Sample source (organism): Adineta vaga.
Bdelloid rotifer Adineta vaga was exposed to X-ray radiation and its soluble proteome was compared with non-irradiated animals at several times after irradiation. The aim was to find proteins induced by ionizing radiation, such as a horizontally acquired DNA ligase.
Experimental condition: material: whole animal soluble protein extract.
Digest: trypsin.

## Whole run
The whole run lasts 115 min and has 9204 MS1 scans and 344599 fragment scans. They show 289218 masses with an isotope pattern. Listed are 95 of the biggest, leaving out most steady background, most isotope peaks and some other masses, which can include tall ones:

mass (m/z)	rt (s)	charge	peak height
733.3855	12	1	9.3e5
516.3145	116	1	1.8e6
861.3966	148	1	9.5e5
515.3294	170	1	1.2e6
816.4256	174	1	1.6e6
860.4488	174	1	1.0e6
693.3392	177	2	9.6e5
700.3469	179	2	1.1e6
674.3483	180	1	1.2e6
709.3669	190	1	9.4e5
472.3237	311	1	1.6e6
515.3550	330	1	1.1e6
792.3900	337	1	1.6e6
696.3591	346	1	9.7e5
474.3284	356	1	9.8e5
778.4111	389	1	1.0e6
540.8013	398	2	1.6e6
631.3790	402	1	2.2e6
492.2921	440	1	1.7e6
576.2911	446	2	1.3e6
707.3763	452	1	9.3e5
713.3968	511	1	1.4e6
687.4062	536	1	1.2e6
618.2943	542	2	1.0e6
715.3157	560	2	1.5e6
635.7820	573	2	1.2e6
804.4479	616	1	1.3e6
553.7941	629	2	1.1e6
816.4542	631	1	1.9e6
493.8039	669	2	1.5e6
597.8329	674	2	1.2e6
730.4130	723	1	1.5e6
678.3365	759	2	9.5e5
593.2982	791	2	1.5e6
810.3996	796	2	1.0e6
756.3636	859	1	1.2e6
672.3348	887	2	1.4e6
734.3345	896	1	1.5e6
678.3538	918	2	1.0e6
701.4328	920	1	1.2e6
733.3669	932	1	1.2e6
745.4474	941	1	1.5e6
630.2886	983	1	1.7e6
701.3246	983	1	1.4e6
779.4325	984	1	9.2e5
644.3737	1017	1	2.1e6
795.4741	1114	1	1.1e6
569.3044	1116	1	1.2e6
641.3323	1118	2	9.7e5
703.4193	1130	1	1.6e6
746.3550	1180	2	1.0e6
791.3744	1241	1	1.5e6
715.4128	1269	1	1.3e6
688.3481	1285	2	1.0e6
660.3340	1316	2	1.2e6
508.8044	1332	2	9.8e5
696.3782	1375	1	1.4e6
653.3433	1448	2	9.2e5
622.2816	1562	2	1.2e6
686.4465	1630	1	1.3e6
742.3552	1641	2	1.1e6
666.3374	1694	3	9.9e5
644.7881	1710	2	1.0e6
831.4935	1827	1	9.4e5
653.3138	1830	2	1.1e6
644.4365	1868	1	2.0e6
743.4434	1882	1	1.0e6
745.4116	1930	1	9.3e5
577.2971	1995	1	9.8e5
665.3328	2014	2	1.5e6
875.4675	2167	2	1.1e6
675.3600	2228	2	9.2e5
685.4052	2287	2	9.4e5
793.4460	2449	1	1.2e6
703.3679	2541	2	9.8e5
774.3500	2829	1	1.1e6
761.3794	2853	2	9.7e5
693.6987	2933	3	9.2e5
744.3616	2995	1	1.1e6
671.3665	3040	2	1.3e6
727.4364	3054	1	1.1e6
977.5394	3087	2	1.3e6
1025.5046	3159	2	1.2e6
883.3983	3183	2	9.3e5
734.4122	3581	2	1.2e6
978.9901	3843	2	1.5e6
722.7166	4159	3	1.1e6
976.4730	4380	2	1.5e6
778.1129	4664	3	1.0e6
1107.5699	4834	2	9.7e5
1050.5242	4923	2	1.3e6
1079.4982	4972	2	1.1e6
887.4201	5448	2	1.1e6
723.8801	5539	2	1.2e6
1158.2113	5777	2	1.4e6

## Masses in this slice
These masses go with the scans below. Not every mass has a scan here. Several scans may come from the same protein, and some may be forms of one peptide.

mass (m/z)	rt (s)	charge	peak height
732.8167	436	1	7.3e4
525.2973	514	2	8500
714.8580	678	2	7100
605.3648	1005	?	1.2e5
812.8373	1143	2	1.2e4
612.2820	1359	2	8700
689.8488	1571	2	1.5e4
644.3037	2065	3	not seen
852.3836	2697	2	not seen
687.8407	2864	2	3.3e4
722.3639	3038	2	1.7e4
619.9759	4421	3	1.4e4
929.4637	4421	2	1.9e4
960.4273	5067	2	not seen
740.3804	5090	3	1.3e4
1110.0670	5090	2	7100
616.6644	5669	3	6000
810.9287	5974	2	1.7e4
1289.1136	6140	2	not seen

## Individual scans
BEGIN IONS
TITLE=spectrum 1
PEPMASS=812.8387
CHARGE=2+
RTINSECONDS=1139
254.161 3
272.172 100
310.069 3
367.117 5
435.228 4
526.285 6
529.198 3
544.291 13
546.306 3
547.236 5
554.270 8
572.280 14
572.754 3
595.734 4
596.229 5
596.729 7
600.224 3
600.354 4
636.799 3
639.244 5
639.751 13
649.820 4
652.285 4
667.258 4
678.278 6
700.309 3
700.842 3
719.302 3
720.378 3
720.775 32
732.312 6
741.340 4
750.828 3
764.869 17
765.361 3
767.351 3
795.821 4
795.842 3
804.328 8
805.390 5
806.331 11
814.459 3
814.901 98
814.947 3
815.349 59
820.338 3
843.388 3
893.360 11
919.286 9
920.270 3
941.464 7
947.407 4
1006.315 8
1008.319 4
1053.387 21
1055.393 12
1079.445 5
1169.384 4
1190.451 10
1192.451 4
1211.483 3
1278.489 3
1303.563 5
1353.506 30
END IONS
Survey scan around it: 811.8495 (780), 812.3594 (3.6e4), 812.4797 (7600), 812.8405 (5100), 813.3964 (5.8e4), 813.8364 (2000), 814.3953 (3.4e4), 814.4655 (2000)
Assigned peaks:
272.17 y2 +PR
547.24 y4 +C(+57.02)D
678.28 y5 +M
806.33 y6 +Q
893.36 y7 +S
1053.39 y8 +C(+57.02)
1190.45 y9 +H
595.73 y9(2+)
639.24 y10(2+) +S
720.78 y11(2+) +Y
435.23 b4
572.28 b5 +H
732.31 b6 +C(+57.02)
947.41 b8 +SQ
1353.51 b11 +MC(+57.02)D
254.16 y2-H2O
554.27 b5-H2O
544.29 a5
804.33 precursor-NH3(2+)
Leading candidate: AIYSHC(+57.02)SQMC(+57.02)DPR (prob. 99%)

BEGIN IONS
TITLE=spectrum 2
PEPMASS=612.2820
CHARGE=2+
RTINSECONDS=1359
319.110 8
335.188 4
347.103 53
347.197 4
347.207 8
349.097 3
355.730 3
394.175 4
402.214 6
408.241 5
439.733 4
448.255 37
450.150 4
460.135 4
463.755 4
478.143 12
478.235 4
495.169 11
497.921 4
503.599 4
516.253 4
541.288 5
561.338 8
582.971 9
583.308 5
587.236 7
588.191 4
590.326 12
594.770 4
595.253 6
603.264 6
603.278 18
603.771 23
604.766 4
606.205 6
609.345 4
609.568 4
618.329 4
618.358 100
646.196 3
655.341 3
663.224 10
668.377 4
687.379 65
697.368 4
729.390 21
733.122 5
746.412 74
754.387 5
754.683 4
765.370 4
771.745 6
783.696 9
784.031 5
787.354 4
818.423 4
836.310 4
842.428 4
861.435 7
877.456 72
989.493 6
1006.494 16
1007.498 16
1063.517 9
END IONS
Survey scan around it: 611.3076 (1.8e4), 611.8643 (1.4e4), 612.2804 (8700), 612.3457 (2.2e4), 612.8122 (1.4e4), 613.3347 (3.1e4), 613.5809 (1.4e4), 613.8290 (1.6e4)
Assigned peaks:
347.21 y3 +ATR
448.26 y4 +T
561.34 y5 +I
618.36 y6 +G
746.41 y7 +Q
877.46 y8 +M
1006.49 y9 +E
1063.52 y10 +G
347.10 b3 +C(+57.02)GE
478.14 b4 +M
606.21 b5 +Q
663.22 b6 +G
729.39 y7-NH3
460.14 b4-H2O
588.19 b5-H2O
646.20 b6-NH3
319.11 a3
450.15 a4
603.28 precursor-H2O(2+)
603.77 precursor-NH3(2+)
1007.50 y9 iso1
Leading candidate: C(+57.02)GEMQGITATR (prob. 99%)

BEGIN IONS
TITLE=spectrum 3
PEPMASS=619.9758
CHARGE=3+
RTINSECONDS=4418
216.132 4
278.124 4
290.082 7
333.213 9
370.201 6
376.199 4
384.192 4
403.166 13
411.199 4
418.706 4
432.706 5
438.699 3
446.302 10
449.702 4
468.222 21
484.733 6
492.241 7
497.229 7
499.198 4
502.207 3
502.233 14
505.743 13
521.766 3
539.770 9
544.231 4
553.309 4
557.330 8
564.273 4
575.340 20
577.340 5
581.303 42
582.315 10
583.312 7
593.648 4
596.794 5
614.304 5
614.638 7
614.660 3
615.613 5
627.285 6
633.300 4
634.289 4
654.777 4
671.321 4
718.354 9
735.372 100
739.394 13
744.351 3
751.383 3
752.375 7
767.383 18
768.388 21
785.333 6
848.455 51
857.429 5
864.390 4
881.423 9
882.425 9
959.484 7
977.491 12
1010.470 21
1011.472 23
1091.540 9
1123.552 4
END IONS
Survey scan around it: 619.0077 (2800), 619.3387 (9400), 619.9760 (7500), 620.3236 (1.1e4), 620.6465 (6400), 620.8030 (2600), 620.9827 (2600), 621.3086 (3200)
Assigned peaks:
333.21 y3 +VSK
446.30 y4 +L
575.34 y5 +E
735.37 y6 +C(+57.02)
848.46 y7 +L
977.49 y8 +E
1091.54 y9 +N
468.22 b4
581.30 b5 +L
767.38 b6 +W
384.19 b6(2+)
881.42 b7 +N
1010.47 b8 +E
505.74 b8(2+)
1123.55 b9 +L
216.13 y2-H2O
557.33 y5-H2O
718.35 y6-NH3
959.48 y8-H2O
564.27 b5-NH3
864.39 b7-NH3
432.71 b7-NH3(2+)
497.23 b8-NH3(2+)
633.30 b10-H2O(2+)
553.31 a5
614.30 precursor-NH3(3+)
290.08 internal C(+57.02)E
403.17 internal ELC(+57.02)
502.23 internal C(+57.02)ELV
614.64 precursor-NH3(3+) iso1
882.43 b7 iso1
1011.47 b8 iso1
Leading candidate: TTHQLWNELC(+57.02)ELVSK (prob. 99%)

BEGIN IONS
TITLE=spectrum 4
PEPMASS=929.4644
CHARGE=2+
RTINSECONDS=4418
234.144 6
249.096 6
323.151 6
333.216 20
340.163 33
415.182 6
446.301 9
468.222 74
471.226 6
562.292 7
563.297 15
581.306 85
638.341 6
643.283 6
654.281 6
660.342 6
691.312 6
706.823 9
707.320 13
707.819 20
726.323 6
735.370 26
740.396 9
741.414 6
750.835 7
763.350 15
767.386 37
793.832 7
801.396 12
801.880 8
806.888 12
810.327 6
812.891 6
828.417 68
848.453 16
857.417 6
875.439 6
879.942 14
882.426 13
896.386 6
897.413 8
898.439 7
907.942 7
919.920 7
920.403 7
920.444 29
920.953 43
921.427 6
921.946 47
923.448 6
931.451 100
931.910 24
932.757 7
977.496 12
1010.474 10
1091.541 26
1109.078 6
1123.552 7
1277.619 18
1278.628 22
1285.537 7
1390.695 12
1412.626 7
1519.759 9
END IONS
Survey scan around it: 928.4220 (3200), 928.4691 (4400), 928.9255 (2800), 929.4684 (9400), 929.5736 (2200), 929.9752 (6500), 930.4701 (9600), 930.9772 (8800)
The same neutral mass as scan 3, in a different charge state and at about the same time. Recurring here: scan 3's b8, b9, y3, y4, y6, y7, y8 and y9.
Assigned peaks:
234.14 y2 +SK
333.22 y3 +V
446.30 y4 +L
735.37 y6 +C(+57.02)E
848.45 y7 +L
977.50 y8 +E
1091.54 y9 +N
1277.62 y10 +W
1390.70 y11 +L
828.42 y13(2+) +HQ
340.16 b3 +TTH
468.22 b4 +Q
581.31 b5 +L
767.39 b6 +W
1010.47 b8 +NE
1123.55 b9 +L
1412.63 b11 +C(+57.02)E
706.82 b11(2+)
763.35 b12(2+) +L
812.89 b13(2+) +V
563.30 b5-H2O
920.44 precursor-H2O(2+)
920.95 precursor-NH3(2+)
707.32 b11(2+) iso1
707.82 b11(2+) iso2
1278.63 y10 iso1
Leading candidate: TTHQLWNELC(+57.02)ELVSK (prob. 99%)

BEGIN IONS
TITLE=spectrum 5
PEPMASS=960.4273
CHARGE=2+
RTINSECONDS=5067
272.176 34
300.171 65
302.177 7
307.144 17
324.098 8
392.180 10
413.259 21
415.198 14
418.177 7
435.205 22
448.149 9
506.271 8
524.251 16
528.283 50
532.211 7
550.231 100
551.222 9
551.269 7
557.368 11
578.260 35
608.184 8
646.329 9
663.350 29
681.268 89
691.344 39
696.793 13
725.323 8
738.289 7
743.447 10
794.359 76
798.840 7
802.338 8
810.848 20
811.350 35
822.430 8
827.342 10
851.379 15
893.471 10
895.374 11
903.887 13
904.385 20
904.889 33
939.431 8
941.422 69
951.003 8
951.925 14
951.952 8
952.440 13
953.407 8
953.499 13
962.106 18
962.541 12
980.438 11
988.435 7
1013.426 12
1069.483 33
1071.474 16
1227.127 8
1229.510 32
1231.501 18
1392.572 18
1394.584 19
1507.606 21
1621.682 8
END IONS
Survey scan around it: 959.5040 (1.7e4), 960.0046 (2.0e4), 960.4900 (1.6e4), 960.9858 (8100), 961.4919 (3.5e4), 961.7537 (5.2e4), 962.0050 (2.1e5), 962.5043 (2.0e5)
Assigned peaks:
307.14 y2 +C(+57.02)K
435.21 y3 +Q
550.23 y4 +D
681.27 y5 +M
794.36 y6 +L
941.42 y7 +F
1069.48 y8 +Q
1229.51 y9 +C(+57.02)
1392.57 y10 +Y
696.79 y10(2+)
1507.61 y11 +D
810.85 y12(2+) +L
903.89 y13(2+) +W
300.17 b2 +IW
413.26 b3 +L
528.28 b4 +D
691.34 b5 +Y
851.38 b6 +C(+57.02)
418.18 y3-NH3
802.34 y12-NH3(2+)
895.37 y13-NH3(2+)
272.18 a2
663.35 a5
951.93 precursor-NH3(2+)
392.18 internal LDY
415.20 internal WLD
578.26 internal WLDY
811.35 y12(2+) iso1
904.39 y13(2+) iso1
904.89 y13(2+) iso2
Leading candidate: IWLDYC(+57.02)QFLMDQC(+57.02)K (prob. 99%)

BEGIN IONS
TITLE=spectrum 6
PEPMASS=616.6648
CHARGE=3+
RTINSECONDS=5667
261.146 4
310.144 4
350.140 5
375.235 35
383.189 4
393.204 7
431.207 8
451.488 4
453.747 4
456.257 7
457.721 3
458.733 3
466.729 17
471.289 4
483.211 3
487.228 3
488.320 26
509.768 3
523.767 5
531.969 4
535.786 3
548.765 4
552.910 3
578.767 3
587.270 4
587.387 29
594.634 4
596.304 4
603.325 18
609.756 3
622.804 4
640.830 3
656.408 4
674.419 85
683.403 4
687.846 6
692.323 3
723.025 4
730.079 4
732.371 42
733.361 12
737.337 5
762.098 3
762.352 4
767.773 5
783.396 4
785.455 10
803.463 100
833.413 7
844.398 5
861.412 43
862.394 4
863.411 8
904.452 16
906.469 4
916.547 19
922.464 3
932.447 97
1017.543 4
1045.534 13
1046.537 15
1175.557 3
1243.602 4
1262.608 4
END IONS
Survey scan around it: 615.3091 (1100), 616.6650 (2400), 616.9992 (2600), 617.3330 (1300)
Assigned peaks:
375.24 y3 +TVR
488.32 y4 +L
587.39 y5 +V
674.42 y6 +S
803.46 y7 +E
916.55 y8 +I
456.26 b4
603.33 b5 +F
732.37 b6 +E
861.41 b7 +E
431.21 b7(2+)
932.45 b8 +A
466.73 b8(2+)
1045.53 b9 +I
471.29 y4-NH3
656.41 y6-H2O
785.46 y7-H2O
457.72 b8-H2O(2+)
1243.60 b11-H2O
833.41 a7
904.45 a8
1017.54 a9
1046.54 b9 iso1
Leading candidate: ARDIFEEAIESVLTVR (prob. 99%)

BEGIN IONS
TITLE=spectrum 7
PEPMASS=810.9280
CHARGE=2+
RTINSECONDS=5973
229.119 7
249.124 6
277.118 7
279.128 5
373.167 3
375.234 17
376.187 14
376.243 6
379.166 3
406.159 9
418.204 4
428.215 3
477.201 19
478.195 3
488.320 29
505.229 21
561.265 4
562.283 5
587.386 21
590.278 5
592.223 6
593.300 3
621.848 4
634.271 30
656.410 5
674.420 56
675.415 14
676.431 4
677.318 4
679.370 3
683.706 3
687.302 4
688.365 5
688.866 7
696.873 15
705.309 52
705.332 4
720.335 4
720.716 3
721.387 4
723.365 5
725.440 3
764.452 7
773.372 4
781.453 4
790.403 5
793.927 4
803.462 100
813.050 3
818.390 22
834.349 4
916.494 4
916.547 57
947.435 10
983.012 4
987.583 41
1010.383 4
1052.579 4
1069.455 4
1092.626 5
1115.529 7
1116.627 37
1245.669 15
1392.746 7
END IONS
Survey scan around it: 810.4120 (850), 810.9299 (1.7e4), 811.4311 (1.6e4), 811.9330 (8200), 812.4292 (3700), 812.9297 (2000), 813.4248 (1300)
Against scan 6, this peptide measures about 227.13 Da lighter. The peaks in common include scan 6's y3, y4, y5, y6, y7 and y8. Moved by the same mass: scan 6's b4 to 229.12 (b2 here), b5 to 376.19 (b3 here), b6 to 505.23 (b4 here), b7 to 634.27 (b5 here), b8 to 705.31 (b6 here).
Assigned peaks:
375.23 y3 +TVR
488.32 y4 +L
587.39 y5 +V
674.42 y6 +S
803.46 y7 +E
916.55 y8 +I
987.58 y9 +A
1116.63 y10 +E
1245.67 y11 +E
1392.75 y12 +F
696.87 y12(2+)
229.12 b2 +DI
376.19 b3 +F
505.23 b4 +E
634.27 b5 +E
705.31 b6 +A
818.39 b7 +I
947.44 b8 +E
656.41 y6-H2O
688.37 y12-NH3(2+)
687.30 b6-H2O
1115.53 b10-H2O
677.32 a6
790.40 a7
249.12 internal FE-CO
277.12 internal FE
406.16 internal FEE
477.20 internal FEEA
688.87 y12-NH3(2+) iso1
Leading candidate: DIFEEAIESVLTVR (prob. 99%)

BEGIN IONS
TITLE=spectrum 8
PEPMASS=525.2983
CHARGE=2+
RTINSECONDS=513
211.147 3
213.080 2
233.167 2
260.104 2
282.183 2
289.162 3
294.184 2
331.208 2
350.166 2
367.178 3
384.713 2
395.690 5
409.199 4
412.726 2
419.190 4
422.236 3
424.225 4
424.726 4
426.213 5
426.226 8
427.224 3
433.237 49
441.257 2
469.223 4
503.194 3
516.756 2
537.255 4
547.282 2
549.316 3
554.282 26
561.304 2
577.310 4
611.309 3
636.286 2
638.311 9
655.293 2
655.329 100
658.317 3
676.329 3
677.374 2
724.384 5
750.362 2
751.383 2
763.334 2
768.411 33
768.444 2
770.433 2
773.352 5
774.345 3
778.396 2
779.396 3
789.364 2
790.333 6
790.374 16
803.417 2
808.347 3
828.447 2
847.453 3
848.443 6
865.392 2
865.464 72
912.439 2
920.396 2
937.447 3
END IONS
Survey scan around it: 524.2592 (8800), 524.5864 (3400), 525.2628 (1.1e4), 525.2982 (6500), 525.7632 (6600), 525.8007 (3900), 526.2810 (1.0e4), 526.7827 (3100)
Assigned peaks:
289.16 y2 +NR
426.23 y3 +H
554.28 y4 +Q
655.33 y5 +T
768.41 y6 +I
384.71 y6(2+)
865.46 y7 +P
433.24 y7(2+)
282.18 b3 +ALP
409.20 y3-NH3
537.26 y4-NH3
638.31 y5-NH3
751.38 y6-NH3
847.45 y7-H2O
848.44 y7-NH3
424.23 y7-H2O(2+)
424.73 y7-NH3(2+)
211.15 internal LP
577.31 internal PITQH
Leading candidate: ALPITQHNR (prob. 99%)

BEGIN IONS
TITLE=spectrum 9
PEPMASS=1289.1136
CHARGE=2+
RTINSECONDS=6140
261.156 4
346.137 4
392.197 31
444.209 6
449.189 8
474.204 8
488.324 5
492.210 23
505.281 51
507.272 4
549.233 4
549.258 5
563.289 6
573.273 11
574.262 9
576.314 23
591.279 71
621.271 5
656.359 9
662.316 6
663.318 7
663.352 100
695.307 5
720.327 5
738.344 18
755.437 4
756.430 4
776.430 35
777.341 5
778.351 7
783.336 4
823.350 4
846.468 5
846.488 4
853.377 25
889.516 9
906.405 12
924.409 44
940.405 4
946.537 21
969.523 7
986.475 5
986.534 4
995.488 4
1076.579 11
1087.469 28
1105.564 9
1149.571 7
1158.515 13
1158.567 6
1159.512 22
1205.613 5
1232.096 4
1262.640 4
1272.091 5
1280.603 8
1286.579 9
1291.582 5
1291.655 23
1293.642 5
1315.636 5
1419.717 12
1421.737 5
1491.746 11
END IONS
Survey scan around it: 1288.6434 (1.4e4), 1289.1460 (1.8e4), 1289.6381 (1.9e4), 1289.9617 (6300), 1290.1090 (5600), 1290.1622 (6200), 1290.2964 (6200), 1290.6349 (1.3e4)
Assigned peaks:
261.16 y2 +NK
392.20 y3 +M
505.28 y4 +L
576.31 y5 +A
663.35 y6 +S
776.43 y7 +I
889.52 y8 +L
946.54 y9 +G
1291.66 y12 +SEE
1419.72 y13 +Q
492.21 b4
591.28 b5 +V
738.34 b6 +F
853.38 b7 +D
924.41 b8 +A
1087.47 b9 +Y
1158.52 b10 +A
1286.58 b11 +Q
1149.57 y21-NH3(2+)
346.14 b3-H2O
474.20 b4-H2O
573.27 b5-H2O
720.33 b6-H2O
906.41 b8-H2O
1280.60 precursor-NH3(2+)
Leading candidate: DFTQVFDAYAQSEEGLISALMNK (prob. 99%)

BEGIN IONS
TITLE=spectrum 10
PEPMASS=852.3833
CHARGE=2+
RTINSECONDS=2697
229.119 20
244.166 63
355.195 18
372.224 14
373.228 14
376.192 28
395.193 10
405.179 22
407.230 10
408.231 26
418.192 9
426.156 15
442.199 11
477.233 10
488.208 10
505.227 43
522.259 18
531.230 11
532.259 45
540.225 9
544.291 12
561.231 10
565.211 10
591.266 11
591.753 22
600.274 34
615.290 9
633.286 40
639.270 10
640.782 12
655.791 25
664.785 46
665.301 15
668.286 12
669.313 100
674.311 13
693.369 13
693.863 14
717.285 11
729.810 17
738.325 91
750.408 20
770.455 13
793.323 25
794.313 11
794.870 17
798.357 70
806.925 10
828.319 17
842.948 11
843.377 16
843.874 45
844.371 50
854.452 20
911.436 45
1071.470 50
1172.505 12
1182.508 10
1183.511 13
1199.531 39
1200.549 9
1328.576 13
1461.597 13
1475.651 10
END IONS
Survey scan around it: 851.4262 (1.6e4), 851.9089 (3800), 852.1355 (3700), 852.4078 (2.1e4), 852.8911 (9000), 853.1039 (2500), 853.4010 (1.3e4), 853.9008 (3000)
Assigned peaks:
244.17 y2 +PK
372.22 y3 +Q
532.26 y4 +C(+57.02)
669.31 y5 +H
798.36 y6 +E
911.44 y7 +L
1071.47 y8 +C(+57.02)
1199.53 y9 +Q
600.27 y9(2+)
1328.58 y10 +E
664.79 y10(2+)
1475.65 y11 +F
738.33 y11(2+)
794.87 y12(2+) +L
229.12 b2 +DL
376.19 b3 +F
505.23 b4 +E
633.29 b5 +Q
793.32 b6 +C(+57.02)
1172.51 b9 +LEH
355.20 y3-NH3
1182.51 y9-NH3
591.27 y9-H2O(2+)
591.75 y9-NH3(2+)
655.79 y10-H2O(2+)
729.81 y11-NH3(2+)
477.23 a4
843.38 precursor-H2O(2+)
843.87 precursor-NH3(2+)
405.18 internal FEQ
426.16 internal HC(+57.02)Q
540.23 internal C(+57.02)LEH
565.21 internal FEQC(+57.02)
844.37 precursor-NH3(2+) iso1
1183.51 y9-NH3 iso1
Leading candidate: DLFEQC(+57.02)LEHC(+57.02)QPK (prob. 99%)

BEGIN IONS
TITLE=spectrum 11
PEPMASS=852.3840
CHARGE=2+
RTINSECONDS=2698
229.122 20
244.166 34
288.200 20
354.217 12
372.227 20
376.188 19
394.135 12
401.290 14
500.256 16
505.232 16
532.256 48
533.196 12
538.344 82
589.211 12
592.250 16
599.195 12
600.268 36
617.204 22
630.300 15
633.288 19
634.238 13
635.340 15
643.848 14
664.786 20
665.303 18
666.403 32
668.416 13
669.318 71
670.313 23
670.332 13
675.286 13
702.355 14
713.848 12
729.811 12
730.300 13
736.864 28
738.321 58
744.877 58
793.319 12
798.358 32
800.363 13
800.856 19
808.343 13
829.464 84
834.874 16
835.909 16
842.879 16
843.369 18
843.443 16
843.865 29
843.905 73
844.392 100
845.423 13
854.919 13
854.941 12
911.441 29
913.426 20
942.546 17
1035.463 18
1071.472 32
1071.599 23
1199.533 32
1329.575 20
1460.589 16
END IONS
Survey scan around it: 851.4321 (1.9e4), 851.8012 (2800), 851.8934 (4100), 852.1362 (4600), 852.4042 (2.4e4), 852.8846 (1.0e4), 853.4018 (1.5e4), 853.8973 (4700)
The same precursor as scan 10 and at about the same time. Recurring here: that scan's y5, y6, y7, y8, y9, y9(2+), y10(2+) and y11(2+).
Assigned peaks:
244.17 y2 +PK
372.23 y3 +Q
532.26 y4 +C(+57.02)
669.32 y5 +H
798.36 y6 +E
911.44 y7 +L
1071.47 y8 +C(+57.02)
1199.53 y9 +Q
600.27 y9(2+)
664.79 y10(2+) +E
738.32 y11(2+) +F
229.12 b2 +DL
376.19 b3 +F
505.23 b4 +E
633.29 b5 +Q
793.32 b6 +C(+57.02)
1460.59 b11
354.22 y3-H2O
729.81 y11-NH3(2+)
843.37 precursor-H2O(2+)
843.87 precursor-NH3(2+)
Leading candidate: DLFEQC(+57.02)LEHC(+57.02)QPK (prob. 99%)

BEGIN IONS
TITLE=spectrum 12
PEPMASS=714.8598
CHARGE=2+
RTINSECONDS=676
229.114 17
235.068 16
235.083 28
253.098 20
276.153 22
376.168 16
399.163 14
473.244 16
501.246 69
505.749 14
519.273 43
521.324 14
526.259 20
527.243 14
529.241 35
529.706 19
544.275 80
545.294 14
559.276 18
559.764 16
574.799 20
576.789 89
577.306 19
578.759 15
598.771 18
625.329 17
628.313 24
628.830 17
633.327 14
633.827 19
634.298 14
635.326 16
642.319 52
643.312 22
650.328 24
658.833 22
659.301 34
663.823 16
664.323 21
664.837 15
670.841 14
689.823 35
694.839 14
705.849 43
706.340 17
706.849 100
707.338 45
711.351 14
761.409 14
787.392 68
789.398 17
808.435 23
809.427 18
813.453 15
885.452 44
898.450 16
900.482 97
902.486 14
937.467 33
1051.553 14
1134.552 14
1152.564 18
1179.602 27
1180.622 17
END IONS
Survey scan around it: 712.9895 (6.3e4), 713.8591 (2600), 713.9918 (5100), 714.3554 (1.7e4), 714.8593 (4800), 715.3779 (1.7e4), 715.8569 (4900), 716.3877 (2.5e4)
Assigned peaks:
276.15 y2 +EK
544.28 y5 +GPN
659.30 y6 +D
787.39 y7 +K
900.48 y8 +I
519.27 y9(2+) +H
1152.56 y10 +D
576.79 y10(2+)
633.33 y11(2+) +I
529.24 b4
642.32 b5 +I
885.45 b7 +KD
526.26 y5-H2O
527.24 y5-NH3
1134.55 y10-H2O
501.25 a4
705.85 precursor-H2O(2+)
706.34 precursor-NH3(2+)
633.83 y11(2+) iso1
Leading candidate: YIDHIKDGPNEK (prob. 99%)

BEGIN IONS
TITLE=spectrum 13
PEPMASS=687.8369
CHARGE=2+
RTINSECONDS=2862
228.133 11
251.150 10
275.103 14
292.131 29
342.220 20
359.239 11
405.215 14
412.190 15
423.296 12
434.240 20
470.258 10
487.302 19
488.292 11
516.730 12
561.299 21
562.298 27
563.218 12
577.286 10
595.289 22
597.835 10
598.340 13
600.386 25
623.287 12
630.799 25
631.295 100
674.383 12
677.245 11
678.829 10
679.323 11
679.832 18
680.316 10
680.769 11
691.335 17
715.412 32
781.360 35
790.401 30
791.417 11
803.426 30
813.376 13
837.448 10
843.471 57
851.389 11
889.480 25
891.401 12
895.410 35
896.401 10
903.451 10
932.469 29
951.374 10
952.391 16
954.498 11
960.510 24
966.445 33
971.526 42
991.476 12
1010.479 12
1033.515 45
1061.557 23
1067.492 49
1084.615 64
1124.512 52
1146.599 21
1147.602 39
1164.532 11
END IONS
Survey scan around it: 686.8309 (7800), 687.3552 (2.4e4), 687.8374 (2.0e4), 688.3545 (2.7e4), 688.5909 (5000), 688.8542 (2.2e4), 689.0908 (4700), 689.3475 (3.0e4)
Assigned peaks:
434.24 y3 +TWK
562.30 y4 +Q
1067.49 y7 +D(+57.02)FW
1124.51 y8 +G
631.30 y9(2+) +H
251.15 b2 +IH
813.38 b6
678.83 precursor-H2O(2+)
679.32 precursor-NH3(2+)
Leading candidate: IHGD(+57.02)FWQTWK (prob. 50%) or IH(+57.02)GDFWQTWK (prob. 10%)

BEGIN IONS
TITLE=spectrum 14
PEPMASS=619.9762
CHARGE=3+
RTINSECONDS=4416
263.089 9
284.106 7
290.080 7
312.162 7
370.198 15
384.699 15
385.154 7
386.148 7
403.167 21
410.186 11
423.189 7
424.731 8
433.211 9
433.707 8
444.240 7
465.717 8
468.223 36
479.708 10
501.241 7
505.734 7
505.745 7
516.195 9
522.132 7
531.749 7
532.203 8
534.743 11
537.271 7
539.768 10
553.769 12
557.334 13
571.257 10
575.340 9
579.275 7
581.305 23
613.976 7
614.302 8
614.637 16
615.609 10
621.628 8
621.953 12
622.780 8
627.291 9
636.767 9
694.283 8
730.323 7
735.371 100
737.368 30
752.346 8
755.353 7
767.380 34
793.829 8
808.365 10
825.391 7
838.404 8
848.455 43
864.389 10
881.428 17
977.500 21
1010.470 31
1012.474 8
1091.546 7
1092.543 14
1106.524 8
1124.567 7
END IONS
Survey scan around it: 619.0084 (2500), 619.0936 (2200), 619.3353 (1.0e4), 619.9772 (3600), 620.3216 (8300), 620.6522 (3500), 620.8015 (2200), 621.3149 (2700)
The same precursor as scan 3 and at about the same time. Recurring here: scan 3's b7, b8, b8(2+), y5, y6, y7, y8 and y9.
Assigned peaks:
575.34 y5
735.37 y6 +C(+57.02)
848.46 y7 +L
424.73 y7(2+)
977.50 y8 +E
1091.55 y9 +N
468.22 b4
581.31 b5 +L
767.38 b6 +W
881.43 b7 +N
1010.47 b8 +E
505.73 b8(2+)
557.33 y5-H2O
537.27 y9-H2O(2+)
1106.52 b9-NH3
553.77 b9-NH3(2+)
613.98 precursor-H2O(3+)
614.30 precursor-NH3(3+)
290.08 internal C(+57.02)E
385.15 internal ELC(+57.02)-H2O
403.17 internal ELC(+57.02)
614.64 precursor-NH3(3+) iso1
Leading candidate: TTHQLWNELC(+57.02)ELVSK (prob. 99%)

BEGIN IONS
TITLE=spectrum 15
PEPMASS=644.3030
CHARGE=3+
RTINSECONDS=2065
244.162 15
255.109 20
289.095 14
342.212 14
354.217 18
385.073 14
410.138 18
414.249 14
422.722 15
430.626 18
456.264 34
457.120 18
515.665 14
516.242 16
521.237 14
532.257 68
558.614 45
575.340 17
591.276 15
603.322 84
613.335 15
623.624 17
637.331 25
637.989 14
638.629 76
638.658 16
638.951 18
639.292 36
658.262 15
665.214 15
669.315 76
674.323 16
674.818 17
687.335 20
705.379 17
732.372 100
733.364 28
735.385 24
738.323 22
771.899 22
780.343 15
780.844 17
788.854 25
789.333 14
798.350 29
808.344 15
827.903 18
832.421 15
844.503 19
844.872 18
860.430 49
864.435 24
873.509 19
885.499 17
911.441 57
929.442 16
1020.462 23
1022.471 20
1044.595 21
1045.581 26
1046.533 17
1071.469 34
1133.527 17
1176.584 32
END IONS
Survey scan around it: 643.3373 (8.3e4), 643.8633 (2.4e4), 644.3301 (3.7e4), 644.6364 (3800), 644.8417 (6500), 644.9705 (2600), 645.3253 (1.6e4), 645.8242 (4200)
Relative to scan 11, this peptide measures about 227.13 Da heavier. Recurring here: that scan's y2, y4, y5, y6, y7, y8 and y11(2+). Shifted by that mass: scan 11's b2 to 456.26 (b4 here), b3 to 603.32 (b5 here), b4 to 732.37 (b6 here), b5 to 860.43 (b7 here), b6 to 1020.46 (b8 here).
Assigned peaks:
244.16 y2 +PK
532.26 y4 +C(+57.02)Q
669.32 y5 +H
798.35 y6 +E
911.44 y7 +L
1071.47 y8 +C(+57.02)
738.32 y11(2+) +FEQ
456.26 b4
603.32 b5 +F
732.37 b6 +E
860.43 b7 +Q
1020.46 b8 +C(+57.02)
1133.53 b9 +L
780.34 b12(2+) +EHC(+57.02)
354.22 y3-H2O
638.63 precursor-NH3(3+)
289.10 internal QC(+57.02)
780.84 b12(2+) iso1
Leading candidate: ARDLFEQC(+57.02)LEHC(+57.02)QPK (prob. 99%)

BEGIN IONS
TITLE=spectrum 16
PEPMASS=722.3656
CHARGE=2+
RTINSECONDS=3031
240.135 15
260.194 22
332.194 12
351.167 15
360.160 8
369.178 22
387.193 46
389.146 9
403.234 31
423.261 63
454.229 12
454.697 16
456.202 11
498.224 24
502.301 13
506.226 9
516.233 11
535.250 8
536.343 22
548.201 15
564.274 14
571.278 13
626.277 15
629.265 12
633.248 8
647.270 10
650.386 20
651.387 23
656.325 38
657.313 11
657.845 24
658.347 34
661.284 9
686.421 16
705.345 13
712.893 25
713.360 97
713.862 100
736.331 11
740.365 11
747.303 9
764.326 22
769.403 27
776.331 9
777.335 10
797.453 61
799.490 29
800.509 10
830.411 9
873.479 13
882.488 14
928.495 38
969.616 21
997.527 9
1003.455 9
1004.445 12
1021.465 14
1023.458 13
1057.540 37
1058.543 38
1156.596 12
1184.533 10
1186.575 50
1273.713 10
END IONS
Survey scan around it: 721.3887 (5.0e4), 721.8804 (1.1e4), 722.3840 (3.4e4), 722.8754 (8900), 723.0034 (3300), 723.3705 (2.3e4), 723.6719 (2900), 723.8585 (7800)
Assigned peaks:
260.19 y2 +IK
423.26 y3 +Y
536.34 y4 +I
650.39 y5 +N
797.45 y6 +F
928.50 y7 +M
1057.54 y8 +E
1186.58 y9 +E
657.85 y10(2+) +K
387.19 b3 +EKE
516.23 b4 +E
647.27 b5 +M
454.70 b7(2+) +FN
1021.47 b8 +I
1184.53 b9 +Y
240.14 b2-H2O
369.18 b3-H2O
498.22 b4-H2O
629.27 b5-H2O
776.33 b6-H2O
1003.46 b8-H2O
1004.45 b8-NH3
713.36 precursor-H2O(2+)
713.86 precursor-NH3(2+)
658.35 y10(2+) iso1
1058.54 y8 iso1
Leading candidate: EKEEMFNIYIK (prob. 99%)

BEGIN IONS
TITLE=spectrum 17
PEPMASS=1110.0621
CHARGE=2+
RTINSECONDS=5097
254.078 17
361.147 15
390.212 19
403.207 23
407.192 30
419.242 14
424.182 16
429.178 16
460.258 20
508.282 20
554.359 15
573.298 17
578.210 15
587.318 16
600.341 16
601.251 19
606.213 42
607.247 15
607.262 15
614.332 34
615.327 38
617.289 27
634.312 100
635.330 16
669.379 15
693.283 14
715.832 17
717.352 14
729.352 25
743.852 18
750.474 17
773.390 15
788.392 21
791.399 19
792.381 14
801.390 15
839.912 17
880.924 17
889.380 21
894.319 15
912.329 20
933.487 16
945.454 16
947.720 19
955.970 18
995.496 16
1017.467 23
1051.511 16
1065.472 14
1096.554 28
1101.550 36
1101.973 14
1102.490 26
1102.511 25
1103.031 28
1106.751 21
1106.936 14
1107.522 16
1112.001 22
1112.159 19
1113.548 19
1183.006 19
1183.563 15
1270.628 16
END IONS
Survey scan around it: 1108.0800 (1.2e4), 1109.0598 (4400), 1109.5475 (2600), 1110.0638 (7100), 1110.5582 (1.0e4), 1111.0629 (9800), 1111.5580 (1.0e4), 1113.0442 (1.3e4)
Assigned peaks:
614.33 y4
729.35 y5 +D
1101.55 y9
407.19 b3 +YKD
634.31 b5 +QV
1270.63 y10-NH3
955.97 y16-NH3(2+)
617.29 b5-NH3
801.39 b7-H2O
Leading candidate: YKDQVGQLWTSLADYYIR (prob. 90%)

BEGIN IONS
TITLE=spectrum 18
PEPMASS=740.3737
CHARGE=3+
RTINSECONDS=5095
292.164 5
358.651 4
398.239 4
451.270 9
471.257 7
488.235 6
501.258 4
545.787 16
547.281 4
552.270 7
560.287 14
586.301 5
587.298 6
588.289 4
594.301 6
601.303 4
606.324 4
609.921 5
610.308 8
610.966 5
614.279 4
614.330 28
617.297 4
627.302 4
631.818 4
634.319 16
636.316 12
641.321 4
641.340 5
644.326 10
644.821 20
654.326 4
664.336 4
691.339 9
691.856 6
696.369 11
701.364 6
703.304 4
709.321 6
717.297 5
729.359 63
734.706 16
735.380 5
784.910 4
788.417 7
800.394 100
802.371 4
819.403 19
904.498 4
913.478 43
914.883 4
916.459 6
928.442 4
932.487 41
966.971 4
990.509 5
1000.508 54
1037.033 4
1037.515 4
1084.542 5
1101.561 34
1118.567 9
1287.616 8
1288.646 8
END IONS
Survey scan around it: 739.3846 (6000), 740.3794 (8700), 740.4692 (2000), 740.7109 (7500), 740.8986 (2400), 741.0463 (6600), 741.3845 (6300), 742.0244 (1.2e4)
Same neutral mass as scan 17, in a different charge state and at about the same time. Recurring here: that scan's b5, y4, y5 and y9.
Assigned peaks:
451.27 y3 +YIR
614.33 y4 +Y
729.36 y5 +D
800.39 y6 +A
913.48 y7 +L
1000.51 y8 +S
1101.56 y9 +T
1287.62 y10 +W
644.33 y10(2+)
292.16 b2 +YK
634.32 b5 +DQV
691.34 b6 +G
819.40 b7 +Q
932.49 b8 +L
1118.57 b9 +W
610.31 b10(2+) +T
1084.54 y9-NH3
691.86 y11-H2O(2+)
617.30 b5-NH3
802.37 b7-NH3
601.30 b10-H2O(2+)
1288.65 b11-H2O
644.82 b11-H2O(2+)
701.36 b12-H2O(2+)
606.32 a5
734.71 precursor-NH3(3+)
398.24 internal VGQL
471.26 internal KDQV
Leading candidate: YKDQVGQLWTSLADYYIR (prob. 99%)

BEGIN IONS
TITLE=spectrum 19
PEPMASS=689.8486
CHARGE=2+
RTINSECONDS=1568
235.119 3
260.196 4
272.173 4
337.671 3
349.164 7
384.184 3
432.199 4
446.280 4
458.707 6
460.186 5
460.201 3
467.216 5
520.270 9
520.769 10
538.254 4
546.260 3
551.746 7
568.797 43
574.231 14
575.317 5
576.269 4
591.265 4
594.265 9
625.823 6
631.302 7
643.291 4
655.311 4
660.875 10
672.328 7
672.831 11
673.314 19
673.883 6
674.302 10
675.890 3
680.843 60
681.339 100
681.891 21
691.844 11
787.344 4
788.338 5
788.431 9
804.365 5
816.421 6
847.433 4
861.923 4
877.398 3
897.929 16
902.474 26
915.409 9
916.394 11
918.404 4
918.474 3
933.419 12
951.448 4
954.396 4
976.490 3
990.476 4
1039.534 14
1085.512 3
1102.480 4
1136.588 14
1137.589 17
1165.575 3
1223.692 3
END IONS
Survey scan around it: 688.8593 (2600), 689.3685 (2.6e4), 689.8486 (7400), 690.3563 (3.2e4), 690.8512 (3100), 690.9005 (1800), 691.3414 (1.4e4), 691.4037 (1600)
Assigned peaks:
260.20 y2 +LK
446.28 y3 +W
575.32 y4 +E
788.43 y6 +VN
902.47 y7 +N
1039.53 y8 +H
520.27 y8(2+)
1136.59 y9 +P
568.80 y9(2+)
625.82 y10(2+) +N
591.27 b5
933.42 b8 +VNE
467.22 b8(2+)
574.23 b5-NH3
672.33 b6-H2O
787.34 b7-NH3
915.41 b8-H2O
916.39 b8-NH3
1102.48 b9-NH3
551.75 b9-NH3(2+)
680.84 precursor-H2O(2+)
681.34 precursor-NH3(2+)
235.12 internal PH
349.16 internal NPH
520.77 y8(2+) iso1
1137.59 y9 iso1
Leading candidate: QNPHNVNEWLK (prob. 99%)

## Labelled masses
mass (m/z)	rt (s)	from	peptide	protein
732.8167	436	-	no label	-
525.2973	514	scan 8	ALPITQHNR	a variant or close relative of Pre-mRNA-splicing factor SYF1 (A0A814DZQ2)
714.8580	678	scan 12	YIDHIKDGPNEK	Pre-mRNA-splicing factor SYF1 (A0A814DZQ2)
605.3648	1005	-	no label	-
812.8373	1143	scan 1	AIYSHC(+57.02)SQMC(+57.02)DPR	a variant or close relative of Pre-mRNA-splicing factor SYF1 (A0A814DZQ2)
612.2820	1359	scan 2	C(+57.02)GEMQGITATR	Pre-mRNA-splicing factor SYF1 (A0A814DZQ2)
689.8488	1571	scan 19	QNPHNVNEWLK	Pre-mRNA-splicing factor SYF1 (A0A814DZQ2)
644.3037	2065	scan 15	ARDLFEQC(+57.02)LEHC(+57.02)QPK	Pre-mRNA-splicing factor SYF1 (A0A814DZQ2)
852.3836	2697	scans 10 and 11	DLFEQC(+57.02)LEHC(+57.02)QPK	Pre-mRNA-splicing factor SYF1 (A0A814DZQ2)
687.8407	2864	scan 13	IHGD(+57.02)FWQTWK (uncertain)	Pre-mRNA-splicing factor SYF1 (A0A814DZQ2), if the peptide is right
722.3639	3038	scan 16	EKEEMFNIYIK	Pre-mRNA-splicing factor SYF1 (A0A814DZQ2)
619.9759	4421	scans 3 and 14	TTHQLWNELC(+57.02)ELVSK	Pre-mRNA-splicing factor SYF1 (A0A814DZQ2)
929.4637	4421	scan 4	TTHQLWNELC(+57.02)ELVSK	Pre-mRNA-splicing factor SYF1 (A0A814DZQ2)
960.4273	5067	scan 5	IWLDYC(+57.02)QFLMDQC(+57.02)K	a variant or close relative of Pre-mRNA-splicing factor SYF1 (A0A814DZQ2)
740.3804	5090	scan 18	YKDQVGQLWTSLADYYIR	Pre-mRNA-splicing factor SYF1 (A0A814DZQ2)
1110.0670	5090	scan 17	YKDQVGQLWTSLADYYIR	Pre-mRNA-splicing factor SYF1 (A0A814DZQ2)
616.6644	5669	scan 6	ARDIFEEAIESVLTVR	Pre-mRNA-splicing factor SYF1 (A0A814DZQ2)
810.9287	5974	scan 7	DIFEEAIESVLTVR	Pre-mRNA-splicing factor SYF1 (A0A814DZQ2)
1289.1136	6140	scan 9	DFTQVFDAYAQSEEGLISALMNK	Pre-mRNA-splicing factor SYF1 (A0A814DZQ2)

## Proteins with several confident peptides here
- Scans 1, 2, 3, 4, 5, 6, 7, 8, 9, 10, 11, 12, 14, 15, 16, 17, 18 and 19: 14 peptides of Pre-mRNA-splicing factor SYF1 (EDS130_LOCUS12931, A0A814DZQ2, Adineta ricciae) or of its close relatives. Scan 13 may belong here too.